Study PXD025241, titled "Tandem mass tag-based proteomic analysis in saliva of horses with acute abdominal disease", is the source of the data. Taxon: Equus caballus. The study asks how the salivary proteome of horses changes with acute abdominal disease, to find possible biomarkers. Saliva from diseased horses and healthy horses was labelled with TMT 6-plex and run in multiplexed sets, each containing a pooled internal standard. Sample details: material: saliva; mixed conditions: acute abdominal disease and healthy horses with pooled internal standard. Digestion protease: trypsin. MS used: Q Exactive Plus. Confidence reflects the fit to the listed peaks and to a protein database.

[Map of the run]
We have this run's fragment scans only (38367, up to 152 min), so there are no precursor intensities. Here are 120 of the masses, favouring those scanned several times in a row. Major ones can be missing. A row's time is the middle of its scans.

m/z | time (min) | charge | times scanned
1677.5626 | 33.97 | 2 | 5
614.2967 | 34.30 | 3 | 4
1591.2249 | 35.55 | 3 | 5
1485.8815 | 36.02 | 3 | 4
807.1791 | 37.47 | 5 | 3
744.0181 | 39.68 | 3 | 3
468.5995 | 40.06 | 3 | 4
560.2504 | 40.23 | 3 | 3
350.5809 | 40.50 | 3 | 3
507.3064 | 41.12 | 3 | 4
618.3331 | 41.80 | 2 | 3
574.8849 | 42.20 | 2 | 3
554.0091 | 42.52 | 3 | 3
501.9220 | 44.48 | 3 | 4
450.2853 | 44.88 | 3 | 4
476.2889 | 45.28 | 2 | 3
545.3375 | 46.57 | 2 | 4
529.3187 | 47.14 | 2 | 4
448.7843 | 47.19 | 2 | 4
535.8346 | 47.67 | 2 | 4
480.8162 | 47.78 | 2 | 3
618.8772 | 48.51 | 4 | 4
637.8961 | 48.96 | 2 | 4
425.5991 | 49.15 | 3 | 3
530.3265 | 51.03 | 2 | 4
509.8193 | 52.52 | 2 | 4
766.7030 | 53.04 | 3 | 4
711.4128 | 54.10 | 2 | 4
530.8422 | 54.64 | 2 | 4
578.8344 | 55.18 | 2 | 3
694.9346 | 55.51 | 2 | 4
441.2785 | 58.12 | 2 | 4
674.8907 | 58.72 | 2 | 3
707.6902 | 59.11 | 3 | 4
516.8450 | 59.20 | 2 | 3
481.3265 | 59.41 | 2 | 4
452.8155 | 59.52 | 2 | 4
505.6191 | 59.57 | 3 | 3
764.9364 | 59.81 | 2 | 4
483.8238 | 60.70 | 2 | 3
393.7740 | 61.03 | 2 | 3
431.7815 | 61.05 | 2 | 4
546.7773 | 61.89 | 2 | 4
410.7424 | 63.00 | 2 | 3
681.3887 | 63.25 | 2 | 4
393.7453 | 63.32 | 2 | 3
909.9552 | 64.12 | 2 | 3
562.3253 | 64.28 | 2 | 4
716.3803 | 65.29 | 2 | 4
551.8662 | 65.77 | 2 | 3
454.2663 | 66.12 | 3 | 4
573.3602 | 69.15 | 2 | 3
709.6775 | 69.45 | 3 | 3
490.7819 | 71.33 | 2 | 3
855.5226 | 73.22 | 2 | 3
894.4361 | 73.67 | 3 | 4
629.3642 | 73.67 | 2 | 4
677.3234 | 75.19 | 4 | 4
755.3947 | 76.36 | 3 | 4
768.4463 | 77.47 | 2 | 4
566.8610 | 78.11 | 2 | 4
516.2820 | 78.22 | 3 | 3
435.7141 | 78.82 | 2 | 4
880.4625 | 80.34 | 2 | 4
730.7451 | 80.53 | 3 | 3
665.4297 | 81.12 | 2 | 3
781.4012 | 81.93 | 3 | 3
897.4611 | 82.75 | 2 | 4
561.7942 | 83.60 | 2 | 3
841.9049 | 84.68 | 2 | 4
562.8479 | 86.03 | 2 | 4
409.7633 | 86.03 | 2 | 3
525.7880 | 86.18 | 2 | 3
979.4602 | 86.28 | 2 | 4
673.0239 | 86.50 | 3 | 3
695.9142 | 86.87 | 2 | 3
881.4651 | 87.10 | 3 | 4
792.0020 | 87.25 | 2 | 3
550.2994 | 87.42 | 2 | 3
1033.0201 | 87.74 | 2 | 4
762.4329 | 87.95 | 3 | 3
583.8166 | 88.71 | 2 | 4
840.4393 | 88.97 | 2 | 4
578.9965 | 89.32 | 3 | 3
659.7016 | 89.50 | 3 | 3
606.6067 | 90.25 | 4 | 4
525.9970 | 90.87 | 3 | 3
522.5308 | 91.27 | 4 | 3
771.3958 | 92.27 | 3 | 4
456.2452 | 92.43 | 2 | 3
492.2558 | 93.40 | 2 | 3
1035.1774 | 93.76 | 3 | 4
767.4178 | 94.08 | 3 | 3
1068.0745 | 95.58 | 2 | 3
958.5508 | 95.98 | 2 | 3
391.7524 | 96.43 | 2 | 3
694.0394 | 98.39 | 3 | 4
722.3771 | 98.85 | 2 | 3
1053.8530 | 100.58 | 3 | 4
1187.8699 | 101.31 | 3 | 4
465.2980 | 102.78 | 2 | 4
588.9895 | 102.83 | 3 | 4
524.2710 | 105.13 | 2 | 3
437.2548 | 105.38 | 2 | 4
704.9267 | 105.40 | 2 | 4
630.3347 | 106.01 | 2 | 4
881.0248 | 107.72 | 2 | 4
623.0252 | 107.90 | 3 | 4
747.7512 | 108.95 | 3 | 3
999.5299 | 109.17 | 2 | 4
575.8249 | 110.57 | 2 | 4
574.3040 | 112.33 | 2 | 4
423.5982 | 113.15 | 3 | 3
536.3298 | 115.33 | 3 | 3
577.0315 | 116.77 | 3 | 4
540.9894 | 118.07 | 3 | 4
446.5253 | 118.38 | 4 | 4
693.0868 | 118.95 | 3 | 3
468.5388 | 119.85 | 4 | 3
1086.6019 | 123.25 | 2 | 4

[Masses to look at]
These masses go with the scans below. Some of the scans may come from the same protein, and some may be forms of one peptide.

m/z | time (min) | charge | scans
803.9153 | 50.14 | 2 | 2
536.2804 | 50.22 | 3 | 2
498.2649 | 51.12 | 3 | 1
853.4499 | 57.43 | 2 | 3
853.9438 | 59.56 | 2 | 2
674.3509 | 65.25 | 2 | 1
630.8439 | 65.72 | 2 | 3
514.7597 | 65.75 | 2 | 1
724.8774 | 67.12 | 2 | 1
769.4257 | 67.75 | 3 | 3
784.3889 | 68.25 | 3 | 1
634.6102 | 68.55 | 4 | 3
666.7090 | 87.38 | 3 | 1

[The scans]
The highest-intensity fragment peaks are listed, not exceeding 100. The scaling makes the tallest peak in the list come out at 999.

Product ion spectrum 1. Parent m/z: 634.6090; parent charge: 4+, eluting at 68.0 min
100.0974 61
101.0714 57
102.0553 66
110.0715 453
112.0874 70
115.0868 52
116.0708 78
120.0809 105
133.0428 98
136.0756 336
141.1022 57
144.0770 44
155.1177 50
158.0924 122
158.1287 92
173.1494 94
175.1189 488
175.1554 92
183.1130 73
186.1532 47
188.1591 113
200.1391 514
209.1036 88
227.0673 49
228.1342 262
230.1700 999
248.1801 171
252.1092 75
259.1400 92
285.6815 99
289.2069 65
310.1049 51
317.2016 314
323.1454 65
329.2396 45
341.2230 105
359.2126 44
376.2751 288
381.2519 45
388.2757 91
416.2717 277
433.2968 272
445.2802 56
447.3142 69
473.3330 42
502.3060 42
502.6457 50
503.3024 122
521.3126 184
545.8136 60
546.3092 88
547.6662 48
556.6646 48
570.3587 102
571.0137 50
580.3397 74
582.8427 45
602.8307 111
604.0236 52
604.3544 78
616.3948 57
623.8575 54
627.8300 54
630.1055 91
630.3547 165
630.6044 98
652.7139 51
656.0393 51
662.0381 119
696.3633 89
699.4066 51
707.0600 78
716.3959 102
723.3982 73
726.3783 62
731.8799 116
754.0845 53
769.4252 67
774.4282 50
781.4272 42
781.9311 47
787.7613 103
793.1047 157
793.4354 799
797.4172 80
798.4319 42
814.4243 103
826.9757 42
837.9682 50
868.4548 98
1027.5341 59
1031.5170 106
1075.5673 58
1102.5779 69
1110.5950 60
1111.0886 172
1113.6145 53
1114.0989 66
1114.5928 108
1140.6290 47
Peak identities:
175.12	y1 +R
726.38	y6
797.42	y7 +A
868.45	y8 +A
1031.52	y9 +Y
723.40	y11^2+ +GK[+229.1629]
317.20	b1 +[+229.1629]-S
381.25	b3^2+ +SK[+229.1629]
445.28	b4^2+ +Q
545.81	b6^2+ +SN
502.31	b8^3+ +GK[+229.1629]
556.66	b9^3+ +Y
580.34	b10^3+ +A
604.02	b11^3+ +A
662.04	b13^3+ +SS
716.40	b14^3+ +Y
754.08	b15^3+ +L
787.76	b16^3+ +T
158.09	y1-17
259.14	y2-17
289.21	a1
630.11	p-18^4+
630.35	p-17^4+
101.07	immonium Q
112.09	immonium R-17
136.08	immonium Y
230.17	whole tag
604.35	b11^3+ 13C
630.60	p-17^4+ 13C
Match: [+229.1629]-SSK[+229.1629]QSNGK[+229.1629]YAASSYLTR
Reliability: 0.99
Competing matches: none
Source protein: Immmunoglobulin lambda light chain variable region (IGL, A0A0A1E470)

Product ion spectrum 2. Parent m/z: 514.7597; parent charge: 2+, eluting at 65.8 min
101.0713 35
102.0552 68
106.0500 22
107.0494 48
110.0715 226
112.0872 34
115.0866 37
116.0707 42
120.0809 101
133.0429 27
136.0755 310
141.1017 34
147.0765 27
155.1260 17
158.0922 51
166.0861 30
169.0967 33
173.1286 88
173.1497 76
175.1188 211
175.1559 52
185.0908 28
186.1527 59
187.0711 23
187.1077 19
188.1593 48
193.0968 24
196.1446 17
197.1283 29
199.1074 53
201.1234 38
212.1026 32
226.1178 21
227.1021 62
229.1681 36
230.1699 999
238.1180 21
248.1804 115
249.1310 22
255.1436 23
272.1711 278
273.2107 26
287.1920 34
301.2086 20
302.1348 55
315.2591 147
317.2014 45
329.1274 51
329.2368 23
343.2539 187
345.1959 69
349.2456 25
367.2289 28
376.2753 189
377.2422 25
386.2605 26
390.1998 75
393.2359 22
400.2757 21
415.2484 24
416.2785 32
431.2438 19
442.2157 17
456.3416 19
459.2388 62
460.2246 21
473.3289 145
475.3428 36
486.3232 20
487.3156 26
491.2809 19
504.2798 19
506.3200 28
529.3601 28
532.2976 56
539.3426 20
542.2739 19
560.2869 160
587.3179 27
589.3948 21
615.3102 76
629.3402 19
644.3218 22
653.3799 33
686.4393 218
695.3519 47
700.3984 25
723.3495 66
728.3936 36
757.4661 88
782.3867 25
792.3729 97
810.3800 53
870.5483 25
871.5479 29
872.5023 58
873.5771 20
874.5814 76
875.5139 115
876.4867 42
Peak identities:
106.05	y1 +S
345.20	b1 +[+229.1629]-D
459.24	b2 +N
560.29	b3 +T
723.35	b4 +Y
810.38	b5 +S
201.12	y2-18
442.22	b2-17
542.27	b3-18
792.37	b5-18
317.20	a1
431.24	a2
695.35	a4
782.39	a5
136.08	immonium Y
230.17	whole tag
Match: [+229.1629]-DNTYSLS
Reliability: 0.75
Competing matches: none
Source protein: Ig-like domain-containing protein (A0A3Q2LJM7), if the peptide is right

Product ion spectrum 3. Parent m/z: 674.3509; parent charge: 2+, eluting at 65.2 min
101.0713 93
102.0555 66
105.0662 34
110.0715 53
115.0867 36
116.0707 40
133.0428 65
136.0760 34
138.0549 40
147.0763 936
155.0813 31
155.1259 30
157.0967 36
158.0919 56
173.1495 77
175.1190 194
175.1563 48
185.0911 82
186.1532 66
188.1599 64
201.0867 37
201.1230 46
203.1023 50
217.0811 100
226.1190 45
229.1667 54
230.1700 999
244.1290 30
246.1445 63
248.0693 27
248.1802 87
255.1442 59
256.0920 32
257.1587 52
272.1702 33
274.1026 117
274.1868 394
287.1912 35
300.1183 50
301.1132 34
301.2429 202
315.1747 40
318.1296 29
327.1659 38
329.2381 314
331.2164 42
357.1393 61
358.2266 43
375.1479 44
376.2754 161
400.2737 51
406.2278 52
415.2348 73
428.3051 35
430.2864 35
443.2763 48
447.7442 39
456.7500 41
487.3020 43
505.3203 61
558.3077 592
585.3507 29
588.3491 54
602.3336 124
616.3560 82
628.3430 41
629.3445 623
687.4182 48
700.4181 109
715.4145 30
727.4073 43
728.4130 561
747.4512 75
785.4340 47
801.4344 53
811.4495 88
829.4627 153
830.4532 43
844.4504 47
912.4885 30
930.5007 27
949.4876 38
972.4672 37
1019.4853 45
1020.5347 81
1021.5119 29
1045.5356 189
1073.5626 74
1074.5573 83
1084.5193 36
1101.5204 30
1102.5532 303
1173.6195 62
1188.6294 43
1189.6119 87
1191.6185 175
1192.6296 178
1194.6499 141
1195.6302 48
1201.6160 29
Peak identities:
147.08	y1 +Q
246.14	y2 +V
329.24	b1 +[+229.1629]-V
443.28	b2 +N
558.31	b3 +D
629.34	b4 +A
728.41	b5 +V
829.46	b6 +T
930.50	b7 +T
1045.54	b8 +D
1102.55	b9 +G
1201.62	b10 +V
811.45	b6-18
301.24	a1
700.42	a5
1074.56	a9
256.09	int. TDG-18
274.10	int. TDG
300.12	int. TTD-18
301.11	int. NDA
318.13	int. TTD
375.15	int. TTDG
101.07	immonium Q
230.17	whole tag
Match: [+229.1629]-VNDAVTTDGVQ
Reliability: 0.99
Competing matches: none
Source protein: Immmunoglobulin lambda light chain variable region (IGL, A0A0A1E470)

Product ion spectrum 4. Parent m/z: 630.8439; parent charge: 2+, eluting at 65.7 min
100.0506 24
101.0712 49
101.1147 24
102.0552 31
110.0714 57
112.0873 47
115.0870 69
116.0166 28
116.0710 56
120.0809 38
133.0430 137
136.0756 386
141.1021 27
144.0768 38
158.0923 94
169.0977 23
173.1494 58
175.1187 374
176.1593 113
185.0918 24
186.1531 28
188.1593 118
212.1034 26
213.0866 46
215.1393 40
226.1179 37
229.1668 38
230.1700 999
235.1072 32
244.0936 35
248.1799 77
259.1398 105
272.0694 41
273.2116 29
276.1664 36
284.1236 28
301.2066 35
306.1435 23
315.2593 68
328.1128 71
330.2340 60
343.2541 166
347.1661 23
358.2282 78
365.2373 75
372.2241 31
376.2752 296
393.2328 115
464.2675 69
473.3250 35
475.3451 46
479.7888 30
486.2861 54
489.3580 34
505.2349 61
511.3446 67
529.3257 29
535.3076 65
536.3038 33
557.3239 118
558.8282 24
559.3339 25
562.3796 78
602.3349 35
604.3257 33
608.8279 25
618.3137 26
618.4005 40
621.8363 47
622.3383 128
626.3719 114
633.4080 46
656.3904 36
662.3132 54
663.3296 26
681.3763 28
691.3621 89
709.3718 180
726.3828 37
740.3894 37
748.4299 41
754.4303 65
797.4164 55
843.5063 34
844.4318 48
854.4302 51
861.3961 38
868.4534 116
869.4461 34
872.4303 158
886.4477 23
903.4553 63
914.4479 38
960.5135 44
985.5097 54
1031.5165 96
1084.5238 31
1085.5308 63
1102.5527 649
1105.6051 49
Compared with scan 1, this peptide measures about 1274.73 Da lighter. The peaks in common include scan 1's y1, y6, y7 and y8.
Peak identities:
175.12	y1 +R
276.17	y2 +T
726.38	y6
797.42	y7 +A
868.45	y8 +A
393.23	b1 +[+229.1629]-Y
464.27	b2 +A
535.31	b3 +A
622.34	b4 +S
709.37	b5 +S
872.43	b6 +Y
985.51	b7 +L
158.09	y1-17
259.14	y2-17
372.22	y3-17
604.33	b4-18
691.36	b5-18
854.43	b6-18
365.24	a1
681.38	a5
621.84	p-18^2+
112.09	immonium R-17
136.08	immonium Y
230.17	whole tag
Match: [+229.1629]-YAASSYLTR
Reliability: 0.99
Competing matches: none
Source protein: Immmunoglobulin lambda light chain variable region (IGL, A0A0A1E470)

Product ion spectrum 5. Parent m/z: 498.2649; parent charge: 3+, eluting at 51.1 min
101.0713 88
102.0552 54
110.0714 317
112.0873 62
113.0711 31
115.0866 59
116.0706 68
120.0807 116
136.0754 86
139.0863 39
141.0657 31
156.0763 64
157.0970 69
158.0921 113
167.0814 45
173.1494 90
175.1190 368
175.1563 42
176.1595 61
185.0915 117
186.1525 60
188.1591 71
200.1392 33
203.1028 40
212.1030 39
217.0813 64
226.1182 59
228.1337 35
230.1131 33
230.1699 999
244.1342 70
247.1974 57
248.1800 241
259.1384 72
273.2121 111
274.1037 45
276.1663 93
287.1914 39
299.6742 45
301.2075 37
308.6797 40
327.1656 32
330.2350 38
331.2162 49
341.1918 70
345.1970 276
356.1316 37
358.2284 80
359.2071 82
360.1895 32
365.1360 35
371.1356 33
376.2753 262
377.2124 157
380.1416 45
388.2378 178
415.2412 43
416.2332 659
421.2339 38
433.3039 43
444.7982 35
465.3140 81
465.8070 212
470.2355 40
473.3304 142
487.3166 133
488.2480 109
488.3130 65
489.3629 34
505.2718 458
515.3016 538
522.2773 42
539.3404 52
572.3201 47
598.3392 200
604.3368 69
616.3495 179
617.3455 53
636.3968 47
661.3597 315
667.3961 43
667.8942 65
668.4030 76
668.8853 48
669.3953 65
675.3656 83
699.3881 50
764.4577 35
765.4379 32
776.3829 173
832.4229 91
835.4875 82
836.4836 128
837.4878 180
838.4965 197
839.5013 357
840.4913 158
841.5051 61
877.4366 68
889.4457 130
Peak identities:
175.12	y1 +R
276.17	y2 +T
377.21	y3 +T
505.27	y4 +Q
604.34	y5 +V
661.36	y6 +G
776.38	y7 +D
877.44	y8 +T
345.20	b1 +[+229.1629]-D
416.23	b2 +A
515.30	b3 +V
616.35	b4 +T
832.42	b6 +TD
889.45	b7 +G
158.09	y1-17
259.14	y2-17
359.21	y3-18
360.19	y3-17
488.25	y4-17
244.13	y4-18^2+
598.34	b4-18
699.39	b5-18
388.24	a2
157.10	int. GV
185.09	int. TT-18
200.14	int. VQ-28
203.10	int. TT
212.10	int. QT-18
217.08	int. TD
228.13	int. VQ
230.11	int. QT
274.10	int. TDG
101.07	immonium Q
112.09	immonium R-17
230.17	whole tag
Match: [+229.1629]-DAVTTDGVQTTR
Reliability: 0.99
Competing matches: none
Source protein: Immmunoglobulin lambda light chain variable region (IGL, A0A0A1E470)

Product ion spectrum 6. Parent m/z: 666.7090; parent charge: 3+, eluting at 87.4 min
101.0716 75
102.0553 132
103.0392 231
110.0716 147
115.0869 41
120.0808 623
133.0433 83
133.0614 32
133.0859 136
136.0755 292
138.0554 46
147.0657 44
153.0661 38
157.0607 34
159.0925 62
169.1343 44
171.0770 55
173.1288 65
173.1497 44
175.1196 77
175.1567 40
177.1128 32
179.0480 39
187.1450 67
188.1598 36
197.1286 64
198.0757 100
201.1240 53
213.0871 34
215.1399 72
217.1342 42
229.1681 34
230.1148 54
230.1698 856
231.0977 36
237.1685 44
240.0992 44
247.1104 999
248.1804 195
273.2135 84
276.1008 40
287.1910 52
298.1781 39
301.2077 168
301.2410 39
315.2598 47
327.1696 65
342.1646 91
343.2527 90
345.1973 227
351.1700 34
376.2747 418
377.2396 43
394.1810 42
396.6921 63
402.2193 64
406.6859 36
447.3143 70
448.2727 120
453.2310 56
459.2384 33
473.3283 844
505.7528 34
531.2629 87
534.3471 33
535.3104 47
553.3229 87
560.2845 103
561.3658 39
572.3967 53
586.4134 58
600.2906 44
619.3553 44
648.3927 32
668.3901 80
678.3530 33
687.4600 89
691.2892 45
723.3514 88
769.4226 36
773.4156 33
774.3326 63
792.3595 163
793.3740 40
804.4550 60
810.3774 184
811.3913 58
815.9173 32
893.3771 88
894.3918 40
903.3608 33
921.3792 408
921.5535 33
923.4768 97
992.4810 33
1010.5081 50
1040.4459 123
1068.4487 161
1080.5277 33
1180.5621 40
Peak identities:
376.27	y1 +K[+229.1629]
473.33	y2 +P
237.17	y2^2+
586.41	y3 +L
687.46	y4 +T
345.20	b1 +[+229.1629]-D
459.24	b2 +N
560.28	b3 +T
723.35	b4 +Y
810.38	b5 +S
923.48	b6 +L
1010.51	b7 +S
792.36	b5-18
992.48	b7-18
1180.56	b9-18
136.08	immonium Y
230.17	whole tag
Match: [+229.1629]-DNTYSLSSTLTLPK[+229.1629]
Reliability: 0.99
Competing matches: none
Source protein: Ig-like domain-containing protein (A0A3Q2LJM7)

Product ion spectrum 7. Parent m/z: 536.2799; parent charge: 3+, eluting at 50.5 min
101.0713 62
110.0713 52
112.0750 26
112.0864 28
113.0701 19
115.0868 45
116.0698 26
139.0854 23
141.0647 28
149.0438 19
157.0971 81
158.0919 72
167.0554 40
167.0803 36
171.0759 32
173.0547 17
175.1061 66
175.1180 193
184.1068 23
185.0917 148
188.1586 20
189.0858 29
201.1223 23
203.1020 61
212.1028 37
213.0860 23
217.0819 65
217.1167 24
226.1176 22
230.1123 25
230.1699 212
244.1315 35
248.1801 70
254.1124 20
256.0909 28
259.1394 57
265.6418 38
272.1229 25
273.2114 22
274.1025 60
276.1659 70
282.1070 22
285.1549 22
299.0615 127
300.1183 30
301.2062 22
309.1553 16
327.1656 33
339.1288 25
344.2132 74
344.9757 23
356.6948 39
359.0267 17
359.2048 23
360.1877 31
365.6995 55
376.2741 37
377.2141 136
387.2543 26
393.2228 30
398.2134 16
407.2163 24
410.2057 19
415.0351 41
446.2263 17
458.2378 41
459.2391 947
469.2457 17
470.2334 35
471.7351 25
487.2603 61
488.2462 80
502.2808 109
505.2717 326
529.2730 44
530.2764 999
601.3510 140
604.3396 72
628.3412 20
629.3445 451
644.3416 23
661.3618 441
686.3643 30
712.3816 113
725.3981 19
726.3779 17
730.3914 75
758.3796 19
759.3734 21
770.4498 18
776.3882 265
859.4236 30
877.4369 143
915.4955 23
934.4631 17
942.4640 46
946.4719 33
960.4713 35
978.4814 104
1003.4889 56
Relative to scan 5, the neutral mass is about 114.04 Da heavier. The peaks in common include that scan's y1, y2, y3, y4, y5, y6, y7 and y8. Shifted by that mass: that scan's b1 to 459.24 (b2 here), b2 to 530.28 (b3 here), b3 to 629.34 (b4 here), b4 to 730.39 (b5 here), b6 to 946.47 (b7 here).
Peak identities:
175.12	y1 +R
276.17	y2 +T
377.21	y3 +T
505.27	y4 +Q
604.34	y5 +V
661.36	y6 +G
776.39	y7 +D
877.44	y8 +T
978.48	y9 +T
344.21	b1 +[+229.1629]-N
459.24	b2 +D
530.28	b3 +A
629.34	b4 +V
730.39	b5 +T
946.47	b7 +TD
1003.49	b8 +G
158.09	y1-17
259.14	y2-17
359.20	y3-18
360.19	y3-17
487.26	y4-18
488.25	y4-17
244.13	y4-18^2+
644.34	y6-17
758.38	y7-18
859.42	y8-18
960.47	y9-18
712.38	b5-18
502.28	a3
601.35	a4
157.10	int. GV
173.05	int. DG
175.11	int. TT-28
185.09	int. TT-18
189.09	int. TD-28
201.12	int. VT
203.10	int. TT
212.10	int. QT-18
217.08	int. TD
230.11	int. QT
256.09	int. TDG-18
272.12	int. DGV
274.10	int. TDG
285.15	int. GVQ
101.07	immonium Q
112.09	immonium R-17
230.17	whole tag
Match: [+229.1629]-NDAVTTDGVQTTR
Reliability: 0.99
Competing matches: none
Source protein: Immmunoglobulin lambda light chain variable region (IGL, A0A0A1E470)

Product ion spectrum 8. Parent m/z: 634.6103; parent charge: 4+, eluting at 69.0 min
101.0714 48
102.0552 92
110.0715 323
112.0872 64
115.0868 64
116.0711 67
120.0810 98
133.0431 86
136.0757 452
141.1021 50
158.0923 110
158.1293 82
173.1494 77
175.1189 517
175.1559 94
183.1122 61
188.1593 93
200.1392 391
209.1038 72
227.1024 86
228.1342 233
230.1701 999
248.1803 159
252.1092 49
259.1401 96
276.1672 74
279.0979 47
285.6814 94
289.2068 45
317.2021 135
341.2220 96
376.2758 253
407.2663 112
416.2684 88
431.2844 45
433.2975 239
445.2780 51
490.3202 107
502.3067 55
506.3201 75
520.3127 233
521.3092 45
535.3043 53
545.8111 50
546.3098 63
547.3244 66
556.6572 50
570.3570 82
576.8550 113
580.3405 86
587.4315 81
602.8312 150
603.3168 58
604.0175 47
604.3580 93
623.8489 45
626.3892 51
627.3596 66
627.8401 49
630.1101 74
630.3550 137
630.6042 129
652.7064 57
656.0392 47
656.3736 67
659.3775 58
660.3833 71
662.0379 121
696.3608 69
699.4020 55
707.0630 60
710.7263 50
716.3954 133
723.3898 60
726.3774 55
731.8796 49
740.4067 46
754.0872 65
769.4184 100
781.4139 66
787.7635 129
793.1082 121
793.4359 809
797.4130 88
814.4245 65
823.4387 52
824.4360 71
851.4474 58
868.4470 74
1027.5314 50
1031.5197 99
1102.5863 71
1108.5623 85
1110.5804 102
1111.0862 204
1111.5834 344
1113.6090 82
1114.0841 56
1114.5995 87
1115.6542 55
The same precursor as scan 1. Shared peaks include that scan's b15^3+, b16^3+, y1, y6, y7, y8, y9 and y11^2+.
Peak identities:
175.12	y1 +R
276.17	y2 +T
726.38	y6
797.41	y7 +A
868.45	y8 +A
1031.52	y9 +Y
723.39	y11^2+ +GK[+229.1629]
740.41	y16^3+
317.20	b1 +[+229.1629]-S
445.28	b4^2+ +SK[+229.1629]Q
545.81	b6^2+ +SN
502.31	b8^3+ +GK[+229.1629]
556.66	b9^3+ +Y
580.34	b10^3+ +A
604.02	b11^3+ +A
662.04	b13^3+ +SS
716.40	b14^3+ +Y
754.09	b15^3+ +L
787.76	b16^3+ +T
158.09	y1-17
259.14	y2-17
289.21	a1
630.11	p-18^4+
630.36	p-17^4+
660.38	int. SK[+229.1629]QS
101.07	immonium Q
112.09	immonium R-17
136.08	immonium Y
230.17	whole tag
546.31	b6^2+ 13C
630.60	p-17^4+ 13C
Match: [+229.1629]-SSK[+229.1629]QSNGK[+229.1629]YAASSYLTR
Reliability: 0.99
Competing matches: none
Source protein: Immmunoglobulin lambda light chain variable region (IGL, A0A0A1E470)

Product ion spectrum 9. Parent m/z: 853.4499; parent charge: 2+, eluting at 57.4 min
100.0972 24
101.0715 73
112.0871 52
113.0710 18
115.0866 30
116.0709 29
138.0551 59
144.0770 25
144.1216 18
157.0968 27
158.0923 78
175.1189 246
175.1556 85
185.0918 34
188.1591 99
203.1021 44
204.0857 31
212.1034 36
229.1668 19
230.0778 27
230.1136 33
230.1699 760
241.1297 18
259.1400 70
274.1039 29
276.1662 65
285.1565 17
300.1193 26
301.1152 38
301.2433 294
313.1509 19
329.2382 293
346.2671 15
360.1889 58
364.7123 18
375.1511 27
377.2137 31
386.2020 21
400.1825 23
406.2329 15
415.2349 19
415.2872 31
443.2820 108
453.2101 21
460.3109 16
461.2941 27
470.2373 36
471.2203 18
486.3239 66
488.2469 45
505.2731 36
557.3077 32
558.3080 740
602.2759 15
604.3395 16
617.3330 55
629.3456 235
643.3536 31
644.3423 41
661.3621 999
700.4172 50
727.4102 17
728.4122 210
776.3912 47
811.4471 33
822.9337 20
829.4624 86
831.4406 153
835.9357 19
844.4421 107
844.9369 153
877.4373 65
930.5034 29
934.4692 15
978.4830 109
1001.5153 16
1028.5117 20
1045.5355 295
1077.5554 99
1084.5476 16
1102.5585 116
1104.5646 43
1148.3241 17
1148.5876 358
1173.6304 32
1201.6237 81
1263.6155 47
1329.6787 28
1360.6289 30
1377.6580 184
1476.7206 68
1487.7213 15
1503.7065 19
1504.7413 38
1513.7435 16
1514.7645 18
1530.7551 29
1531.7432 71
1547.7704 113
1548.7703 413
Against scan 7, this peptide measures about 99.07 Da heavier. Shared peaks include that scan's y2, y3, y4, y5, y6, y7, y8 and y9. Shifted by that mass: that scan's b1 to 443.28 (b2 here), b2 to 558.31 (b3 here), b3 to 629.35 (b4 here), b4 to 728.41 (b5 here), b5 to 829.46 (b6 here).
Peak identities:
175.12	y1 +R
276.17	y2 +T
377.21	y3 +T
505.27	y4 +Q
604.34	y5 +V
661.36	y6 +G
776.39	y7 +D
877.44	y8 +T
978.48	y9 +T
1077.56	y10 +V
1148.59	y11 +A
1263.62	y12 +D
1377.66	y13 +N
329.24	b1 +[+229.1629]-V
443.28	b2 +N
558.31	b3 +D
629.35	b4 +A
728.41	b5 +V
829.46	b6 +T
930.50	b7 +T
1045.54	b8 +D
1102.56	b9 +G
1201.62	b10 +V
1329.68	b11 +Q
158.09	y1-17
259.14	y2-17
360.19	y3-17
488.25	y4-17
643.35	y6-18
1360.63	y13-17
811.45	b6-18
1028.51	b8-17
1084.55	b9-18
1514.76	b13-17
301.24	a1
415.29	a2
700.42	a5
1173.63	a10
844.44	p-18^2+
844.94	p-17^2+
157.10	int. GV
185.09	int. TT-18
203.10	int. TT
212.10	int. QT-18
230.08	int. ND
230.11	int. QT
274.10	int. TDG
285.16	int. GVQ
301.12	int. NDA
375.15	int. TTDG
386.20	int. GVQT
400.18	int. NDAV
101.07	immonium Q
112.09	immonium R-17
230.17	whole tag
Match: [+229.1629]-VNDAVTTDGVQTTR
Reliability: 0.99
Competing matches: none
Source protein: Immmunoglobulin lambda light chain variable region (IGL, A0A0A1E470)

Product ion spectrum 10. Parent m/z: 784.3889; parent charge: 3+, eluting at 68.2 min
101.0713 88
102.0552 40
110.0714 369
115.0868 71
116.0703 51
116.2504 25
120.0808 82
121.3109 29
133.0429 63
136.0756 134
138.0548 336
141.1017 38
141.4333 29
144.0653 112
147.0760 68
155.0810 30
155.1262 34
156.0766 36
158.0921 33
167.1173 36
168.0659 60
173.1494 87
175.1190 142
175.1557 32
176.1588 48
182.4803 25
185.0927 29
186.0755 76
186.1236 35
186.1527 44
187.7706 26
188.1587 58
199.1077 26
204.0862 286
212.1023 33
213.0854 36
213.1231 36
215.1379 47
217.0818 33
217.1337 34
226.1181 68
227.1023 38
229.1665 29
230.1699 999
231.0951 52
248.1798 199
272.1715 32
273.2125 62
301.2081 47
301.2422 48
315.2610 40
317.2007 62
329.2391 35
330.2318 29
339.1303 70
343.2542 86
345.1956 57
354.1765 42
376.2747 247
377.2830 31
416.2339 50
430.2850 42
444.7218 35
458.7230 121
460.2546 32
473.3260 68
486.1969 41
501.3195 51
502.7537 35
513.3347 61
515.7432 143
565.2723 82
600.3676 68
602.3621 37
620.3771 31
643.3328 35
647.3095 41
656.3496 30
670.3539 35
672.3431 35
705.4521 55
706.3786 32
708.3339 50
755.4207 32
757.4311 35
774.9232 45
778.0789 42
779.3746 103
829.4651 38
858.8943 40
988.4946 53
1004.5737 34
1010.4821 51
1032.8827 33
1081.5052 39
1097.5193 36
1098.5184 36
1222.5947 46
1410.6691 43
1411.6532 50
Peak identities:
376.27	y1 +K[+229.1629]
513.33	y2 +H
600.37	y3 +S
988.49	y6 +C[+57.0215]EV
1222.59	y8 +YA
301.21	b1 +[+229.1629]-A
416.23	b2 +D
708.33	b4 +YE
779.37	b5 +A
458.72	b6^2+ +H
515.74	b7^2+ +N
565.27	b8^2+ +V
273.21	a1
102.06	immonium E
110.07	immonium H
133.04	immonium C(cam)
136.08	immonium Y
230.17	whole tag
Match: [+229.1629]-ADYEAHNVYAC[+57.0215]EVSHK[+229.1629]
Reliability: 0.99
Competing matches: none
Source protein: Ig-like domain-containing protein (A0A3Q2LJM7)

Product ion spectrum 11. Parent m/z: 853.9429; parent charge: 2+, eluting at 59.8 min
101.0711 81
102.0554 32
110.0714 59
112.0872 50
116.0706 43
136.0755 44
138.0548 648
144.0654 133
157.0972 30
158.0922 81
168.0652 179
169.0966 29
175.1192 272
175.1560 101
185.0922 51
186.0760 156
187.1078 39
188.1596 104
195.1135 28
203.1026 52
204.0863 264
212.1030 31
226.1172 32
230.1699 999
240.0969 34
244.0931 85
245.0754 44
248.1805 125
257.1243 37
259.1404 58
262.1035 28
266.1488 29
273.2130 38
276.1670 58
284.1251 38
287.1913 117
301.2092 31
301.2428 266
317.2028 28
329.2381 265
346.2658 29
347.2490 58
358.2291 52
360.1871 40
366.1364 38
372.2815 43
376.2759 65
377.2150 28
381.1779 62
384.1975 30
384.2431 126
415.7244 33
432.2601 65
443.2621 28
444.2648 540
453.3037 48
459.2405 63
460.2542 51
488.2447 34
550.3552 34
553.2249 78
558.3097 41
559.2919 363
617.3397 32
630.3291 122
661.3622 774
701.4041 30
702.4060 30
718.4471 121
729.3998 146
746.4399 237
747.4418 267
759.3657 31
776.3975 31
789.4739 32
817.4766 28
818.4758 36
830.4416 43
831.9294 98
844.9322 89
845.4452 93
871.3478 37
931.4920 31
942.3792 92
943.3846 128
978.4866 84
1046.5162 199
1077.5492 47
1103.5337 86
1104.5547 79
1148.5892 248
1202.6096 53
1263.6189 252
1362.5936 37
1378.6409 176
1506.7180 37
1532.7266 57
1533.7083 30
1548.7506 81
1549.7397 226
Against scan 9, the neutral mass is about 0.99 Da heavier. Shared peaks include scan 9's y2, y3, y6, y7, y9, y10, y11 and y12. Shifted by that mass: that scan's b2 to 444.26, b3 to 559.29, b4 to 630.33, b5 to 729.40, b6 to 830.44.
Peak identities:
175.12	y1 +R
276.17	y2 +T
377.22	y3 +T
661.36	y6 +GVQ
776.40	y7 +D
978.49	y9 +TT
1077.55	y10 +V
1148.59	y11 +A
1263.62	y12 +D
1378.64	y13 +N[+0.9840]
329.24	b1 +[+229.1629]-V
444.26	b2 +N[+0.9840]
559.29	b3 +D
630.33	b4 +A
729.40	b5 +V
830.44	b6 +T
931.49	b7 +T
1046.52	b8 +D
1103.53	b9 +G
1202.61	b10 +V
158.09	y1-17
259.14	y2-17
360.19	y3-17
488.24	y4-17
759.37	y7-17
301.24	a1
701.40	a5
844.93	p-18^2+
157.10	int. GV
185.09	int. TT-18
203.10	int. TT
101.07	immonium Q
112.09	immonium R-17
230.17	whole tag
Match: [+229.1629]-VN[+0.9840]DAVTTDGVQTTR
Reliability: 0.99
Competing matches: none
Source protein: Immmunoglobulin lambda light chain variable region (IGL, A0A0A1E470)

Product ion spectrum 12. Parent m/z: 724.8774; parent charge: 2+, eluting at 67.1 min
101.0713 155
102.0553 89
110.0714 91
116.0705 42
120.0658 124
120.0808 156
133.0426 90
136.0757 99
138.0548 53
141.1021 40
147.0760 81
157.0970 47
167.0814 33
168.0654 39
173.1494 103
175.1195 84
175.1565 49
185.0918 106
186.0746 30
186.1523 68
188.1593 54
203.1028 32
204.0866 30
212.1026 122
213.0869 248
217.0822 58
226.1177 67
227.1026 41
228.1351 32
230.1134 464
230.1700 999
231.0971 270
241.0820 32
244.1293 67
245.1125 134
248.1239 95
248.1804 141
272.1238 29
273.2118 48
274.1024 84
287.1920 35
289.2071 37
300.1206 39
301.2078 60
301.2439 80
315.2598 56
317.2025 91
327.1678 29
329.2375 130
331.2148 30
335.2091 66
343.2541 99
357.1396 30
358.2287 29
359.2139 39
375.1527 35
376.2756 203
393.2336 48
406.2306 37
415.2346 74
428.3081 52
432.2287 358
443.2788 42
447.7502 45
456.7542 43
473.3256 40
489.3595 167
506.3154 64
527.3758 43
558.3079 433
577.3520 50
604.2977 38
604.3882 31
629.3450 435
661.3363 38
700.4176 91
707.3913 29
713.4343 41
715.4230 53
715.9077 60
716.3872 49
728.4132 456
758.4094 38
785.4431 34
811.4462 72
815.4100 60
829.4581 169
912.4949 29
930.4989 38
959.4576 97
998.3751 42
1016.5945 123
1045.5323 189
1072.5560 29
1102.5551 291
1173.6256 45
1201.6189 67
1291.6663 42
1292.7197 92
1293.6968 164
Against scan 3, this peptide measures about 101.05 Da heavier. Shared peaks include that scan's b3, b4, b5, b6, b7, b8, b9 and b10. Moved by the same mass: that scan's y1 to 248.12 (y2 here).
Peak identities:
120.07	y1 +T
248.12	y2 +Q
329.24	b1 +[+229.1629]-V
443.28	b2 +N
558.31	b3 +D
629.35	b4 +A
728.41	b5 +V
829.46	b6 +T
930.50	b7 +T
1045.53	b8 +D
1102.56	b9 +G
1201.62	b10 +V
102.06	y1-18
230.11	y2-18
231.10	y2-17
811.45	b6-18
912.49	b7-18
301.24	a1
700.42	a5
1173.63	a10
272.12	int. DGV
274.10	int. TDG
375.15	int. TTDG
101.07	immonium Q
230.17	whole tag
Match: [+229.1629]-VNDAVTTDGVQT
Reliability: 0.99
Competing matches: none
Source protein: Immmunoglobulin lambda light chain variable region (IGL, A0A0A1E470)

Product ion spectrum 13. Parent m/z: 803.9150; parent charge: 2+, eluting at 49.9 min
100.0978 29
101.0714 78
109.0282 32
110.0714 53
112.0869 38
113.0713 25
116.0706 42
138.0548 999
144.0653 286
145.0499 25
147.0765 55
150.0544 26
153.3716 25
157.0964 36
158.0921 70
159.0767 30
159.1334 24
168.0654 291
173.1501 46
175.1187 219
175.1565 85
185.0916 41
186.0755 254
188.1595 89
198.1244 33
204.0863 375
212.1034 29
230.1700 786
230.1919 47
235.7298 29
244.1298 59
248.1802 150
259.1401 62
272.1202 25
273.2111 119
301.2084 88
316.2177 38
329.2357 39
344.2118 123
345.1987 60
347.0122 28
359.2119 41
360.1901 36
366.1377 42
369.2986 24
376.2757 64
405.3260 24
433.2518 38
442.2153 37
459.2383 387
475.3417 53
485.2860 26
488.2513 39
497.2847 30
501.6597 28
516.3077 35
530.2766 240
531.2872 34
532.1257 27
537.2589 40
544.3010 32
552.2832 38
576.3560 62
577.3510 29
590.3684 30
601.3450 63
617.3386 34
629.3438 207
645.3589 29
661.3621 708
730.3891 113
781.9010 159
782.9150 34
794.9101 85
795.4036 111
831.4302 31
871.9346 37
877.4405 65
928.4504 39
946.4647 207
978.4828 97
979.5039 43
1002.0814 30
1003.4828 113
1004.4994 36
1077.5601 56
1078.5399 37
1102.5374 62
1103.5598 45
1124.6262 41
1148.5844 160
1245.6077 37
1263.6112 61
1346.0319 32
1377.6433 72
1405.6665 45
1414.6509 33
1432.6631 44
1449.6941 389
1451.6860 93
The same neutral mass as scan 7, at another charge. Shared peaks include that scan's b4, b5, b7, b8, y1, y6, y8 and y9.
Peak identities:
175.12	y1 +R
661.36	y6
877.44	y8 +TD
978.48	y9 +T
1077.56	y10 +V
1148.58	y11 +A
1263.61	y12 +D
344.21	b1 +[+229.1629]-N
459.24	b2 +D
530.28	b3 +A
629.34	b4 +V
730.39	b5 +T
831.43	b6 +T
946.46	b7 +D
1003.48	b8 +G
158.09	y1-17
259.14	y2-17
360.19	y3-17
488.25	y4-17
1245.61	y12-18
442.22	b2-17
928.45	b7-18
316.22	a1
601.35	a4
794.91	p-18^2+
795.40	p-17^2+
101.07	immonium Q
112.09	immonium R-17
230.17	whole tag
Match: [+229.1629]-NDAVTTDGVQTTR
Reliability: 0.99
Competing matches: none
Source protein: Immmunoglobulin lambda light chain variable region (IGL, A0A0A1E470)

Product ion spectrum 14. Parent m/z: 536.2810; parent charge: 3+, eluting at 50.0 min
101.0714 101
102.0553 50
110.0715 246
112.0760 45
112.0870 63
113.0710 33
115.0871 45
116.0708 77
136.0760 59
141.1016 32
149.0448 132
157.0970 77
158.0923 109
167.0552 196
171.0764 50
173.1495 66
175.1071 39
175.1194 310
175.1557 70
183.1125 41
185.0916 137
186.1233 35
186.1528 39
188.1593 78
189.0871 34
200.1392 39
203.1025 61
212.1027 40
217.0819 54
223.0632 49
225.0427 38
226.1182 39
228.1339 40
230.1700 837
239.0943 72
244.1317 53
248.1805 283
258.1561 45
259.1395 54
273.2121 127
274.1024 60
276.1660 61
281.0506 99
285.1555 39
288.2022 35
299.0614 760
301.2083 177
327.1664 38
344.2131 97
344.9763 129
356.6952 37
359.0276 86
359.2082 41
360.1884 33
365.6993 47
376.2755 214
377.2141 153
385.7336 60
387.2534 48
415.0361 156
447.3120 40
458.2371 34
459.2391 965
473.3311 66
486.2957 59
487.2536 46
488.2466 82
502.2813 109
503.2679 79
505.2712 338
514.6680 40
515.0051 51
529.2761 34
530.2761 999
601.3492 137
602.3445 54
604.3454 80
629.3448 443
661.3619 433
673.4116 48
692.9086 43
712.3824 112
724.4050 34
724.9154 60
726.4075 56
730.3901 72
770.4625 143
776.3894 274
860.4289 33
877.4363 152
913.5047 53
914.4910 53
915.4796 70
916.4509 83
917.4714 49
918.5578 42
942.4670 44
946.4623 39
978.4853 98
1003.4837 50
Same precursor as scan 7. Recurring here: that scan's y2, y3, y4, y5, y6, y7, y8 and y9.
Peak identities:
175.12	y1 +R
276.17	y2 +T
377.21	y3 +T
505.27	y4 +Q
604.35	y5 +V
661.36	y6 +G
776.39	y7 +D
877.44	y8 +T
978.49	y9 +T
344.21	b1 +[+229.1629]-N
459.24	b2 +D
530.28	b3 +A
629.34	b4 +V
730.39	b5 +T
946.46	b7 +TD
1003.48	b8 +G
158.09	y1-17
258.16	y2-18
259.14	y2-17
360.19	y3-17
488.25	y4-17
244.13	y4-18^2+
712.38	b5-18
502.28	a3
601.35	a4
157.10	int. GV
175.11	int. TT-28
185.09	int. TT-18
189.09	int. TD-28
200.14	int. VQ-28
203.10	int. TT
217.08	int. TD
228.13	int. VQ
274.10	int. TDG
285.16	int. GVQ
101.07	immonium Q
112.09	immonium R-17
230.17	whole tag
Match: [+229.1629]-NDAVTTDGVQTTR
Reliability: 0.99
Competing matches: none
Source protein: Immmunoglobulin lambda light chain variable region (IGL, A0A0A1E470)

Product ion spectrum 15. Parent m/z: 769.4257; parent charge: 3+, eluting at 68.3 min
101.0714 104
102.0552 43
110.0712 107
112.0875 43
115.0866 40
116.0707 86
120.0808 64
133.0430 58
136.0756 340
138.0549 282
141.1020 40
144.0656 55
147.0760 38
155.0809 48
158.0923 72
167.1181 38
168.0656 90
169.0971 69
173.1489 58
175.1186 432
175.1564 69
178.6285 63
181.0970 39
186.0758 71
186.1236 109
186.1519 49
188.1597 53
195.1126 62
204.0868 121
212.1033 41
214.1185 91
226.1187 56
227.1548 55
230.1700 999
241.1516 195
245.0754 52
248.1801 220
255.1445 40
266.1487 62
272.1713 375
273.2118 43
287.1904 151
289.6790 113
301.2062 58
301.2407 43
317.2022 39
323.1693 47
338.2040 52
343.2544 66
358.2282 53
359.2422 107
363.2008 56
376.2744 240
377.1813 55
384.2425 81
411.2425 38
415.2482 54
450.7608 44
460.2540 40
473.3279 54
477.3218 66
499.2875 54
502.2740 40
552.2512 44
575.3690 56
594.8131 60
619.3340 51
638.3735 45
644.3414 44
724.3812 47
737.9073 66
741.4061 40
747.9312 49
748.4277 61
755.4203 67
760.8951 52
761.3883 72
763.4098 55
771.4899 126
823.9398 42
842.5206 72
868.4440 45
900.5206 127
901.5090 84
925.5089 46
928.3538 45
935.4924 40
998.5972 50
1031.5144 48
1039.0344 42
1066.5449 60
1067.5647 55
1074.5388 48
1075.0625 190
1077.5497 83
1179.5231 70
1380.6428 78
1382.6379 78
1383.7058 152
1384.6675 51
Peak identities:
175.12	y1 +R
868.44	y8
1031.51	y9 +Y
823.94	y13^2+
638.37	b8^2+
755.42	b10^2+ +YA
158.09	y1-17
186.12	y3-18^2+
147.08	a2
763.41	p-18^3+
101.07	immonium Q
112.09	immonium R-17
136.08	immonium Y
230.17	whole tag
Match: SSK[+229.1629]QSNGK[+229.1629]YAASSYLTR
Reliability: 0.40
Competing matches: none
Source protein: Immmunoglobulin lambda light chain variable region (IGL, A0A0A1E470), if the peptide is right

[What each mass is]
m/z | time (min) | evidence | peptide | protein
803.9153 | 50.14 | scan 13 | [+229.1629]-NDAVTTDGVQTTR | IGL
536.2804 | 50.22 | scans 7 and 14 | [+229.1629]-NDAVTTDGVQTTR | IGL
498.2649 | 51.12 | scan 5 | [+229.1629]-DAVTTDGVQTTR | IGL
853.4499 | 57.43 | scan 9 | [+229.1629]-VNDAVTTDGVQTTR | IGL
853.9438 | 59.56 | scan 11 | [+229.1629]-VN[+0.9840]DAVTTDGVQTTR | IGL
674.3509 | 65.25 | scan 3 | [+229.1629]-VNDAVTTDGVQ | IGL
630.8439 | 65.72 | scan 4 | [+229.1629]-YAASSYLTR | IGL
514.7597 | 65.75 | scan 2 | [+229.1629]-DNTYSLS (uncertain) | Ig-like domain-containing protein (A0A3Q2LJM7), if the peptide is right
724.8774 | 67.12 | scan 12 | [+229.1629]-VNDAVTTDGVQT | IGL
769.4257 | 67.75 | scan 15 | SSK[+229.1629]QSNGK[+229.1629]YAASSYLTR (only a guess) | IGL, if the peptide is right
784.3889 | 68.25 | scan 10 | [+229.1629]-ADYEAHNVYAC[+57.0215]EVSHK[+229.1629] | Ig-like domain-containing protein (A0A3Q2LJM7)
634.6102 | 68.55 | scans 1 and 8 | [+229.1629]-SSK[+229.1629]QSNGK[+229.1629]YAASSYLTR | IGL
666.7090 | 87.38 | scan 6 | [+229.1629]-DNTYSLSSTLTLPK[+229.1629] | Ig-like domain-containing protein (A0A3Q2LJM7)

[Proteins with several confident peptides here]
- Scans 1, 3, 4, 5, 7, 8, 9, 11, 12, 13 and 14: 7 peptides of Immmunoglobulin lambda light chain variable region (IGL, A0A0A1E470). These scans cover residues 175-205 of its 226 residues. Scan 15 may belong here too.
- Scans 6 and 10: 2 peptides of Ig-like domain-containing protein (A0A3Q2LJM7). These scans cover residues 100-129 of its 144 residues. Scan 2 may belong here too.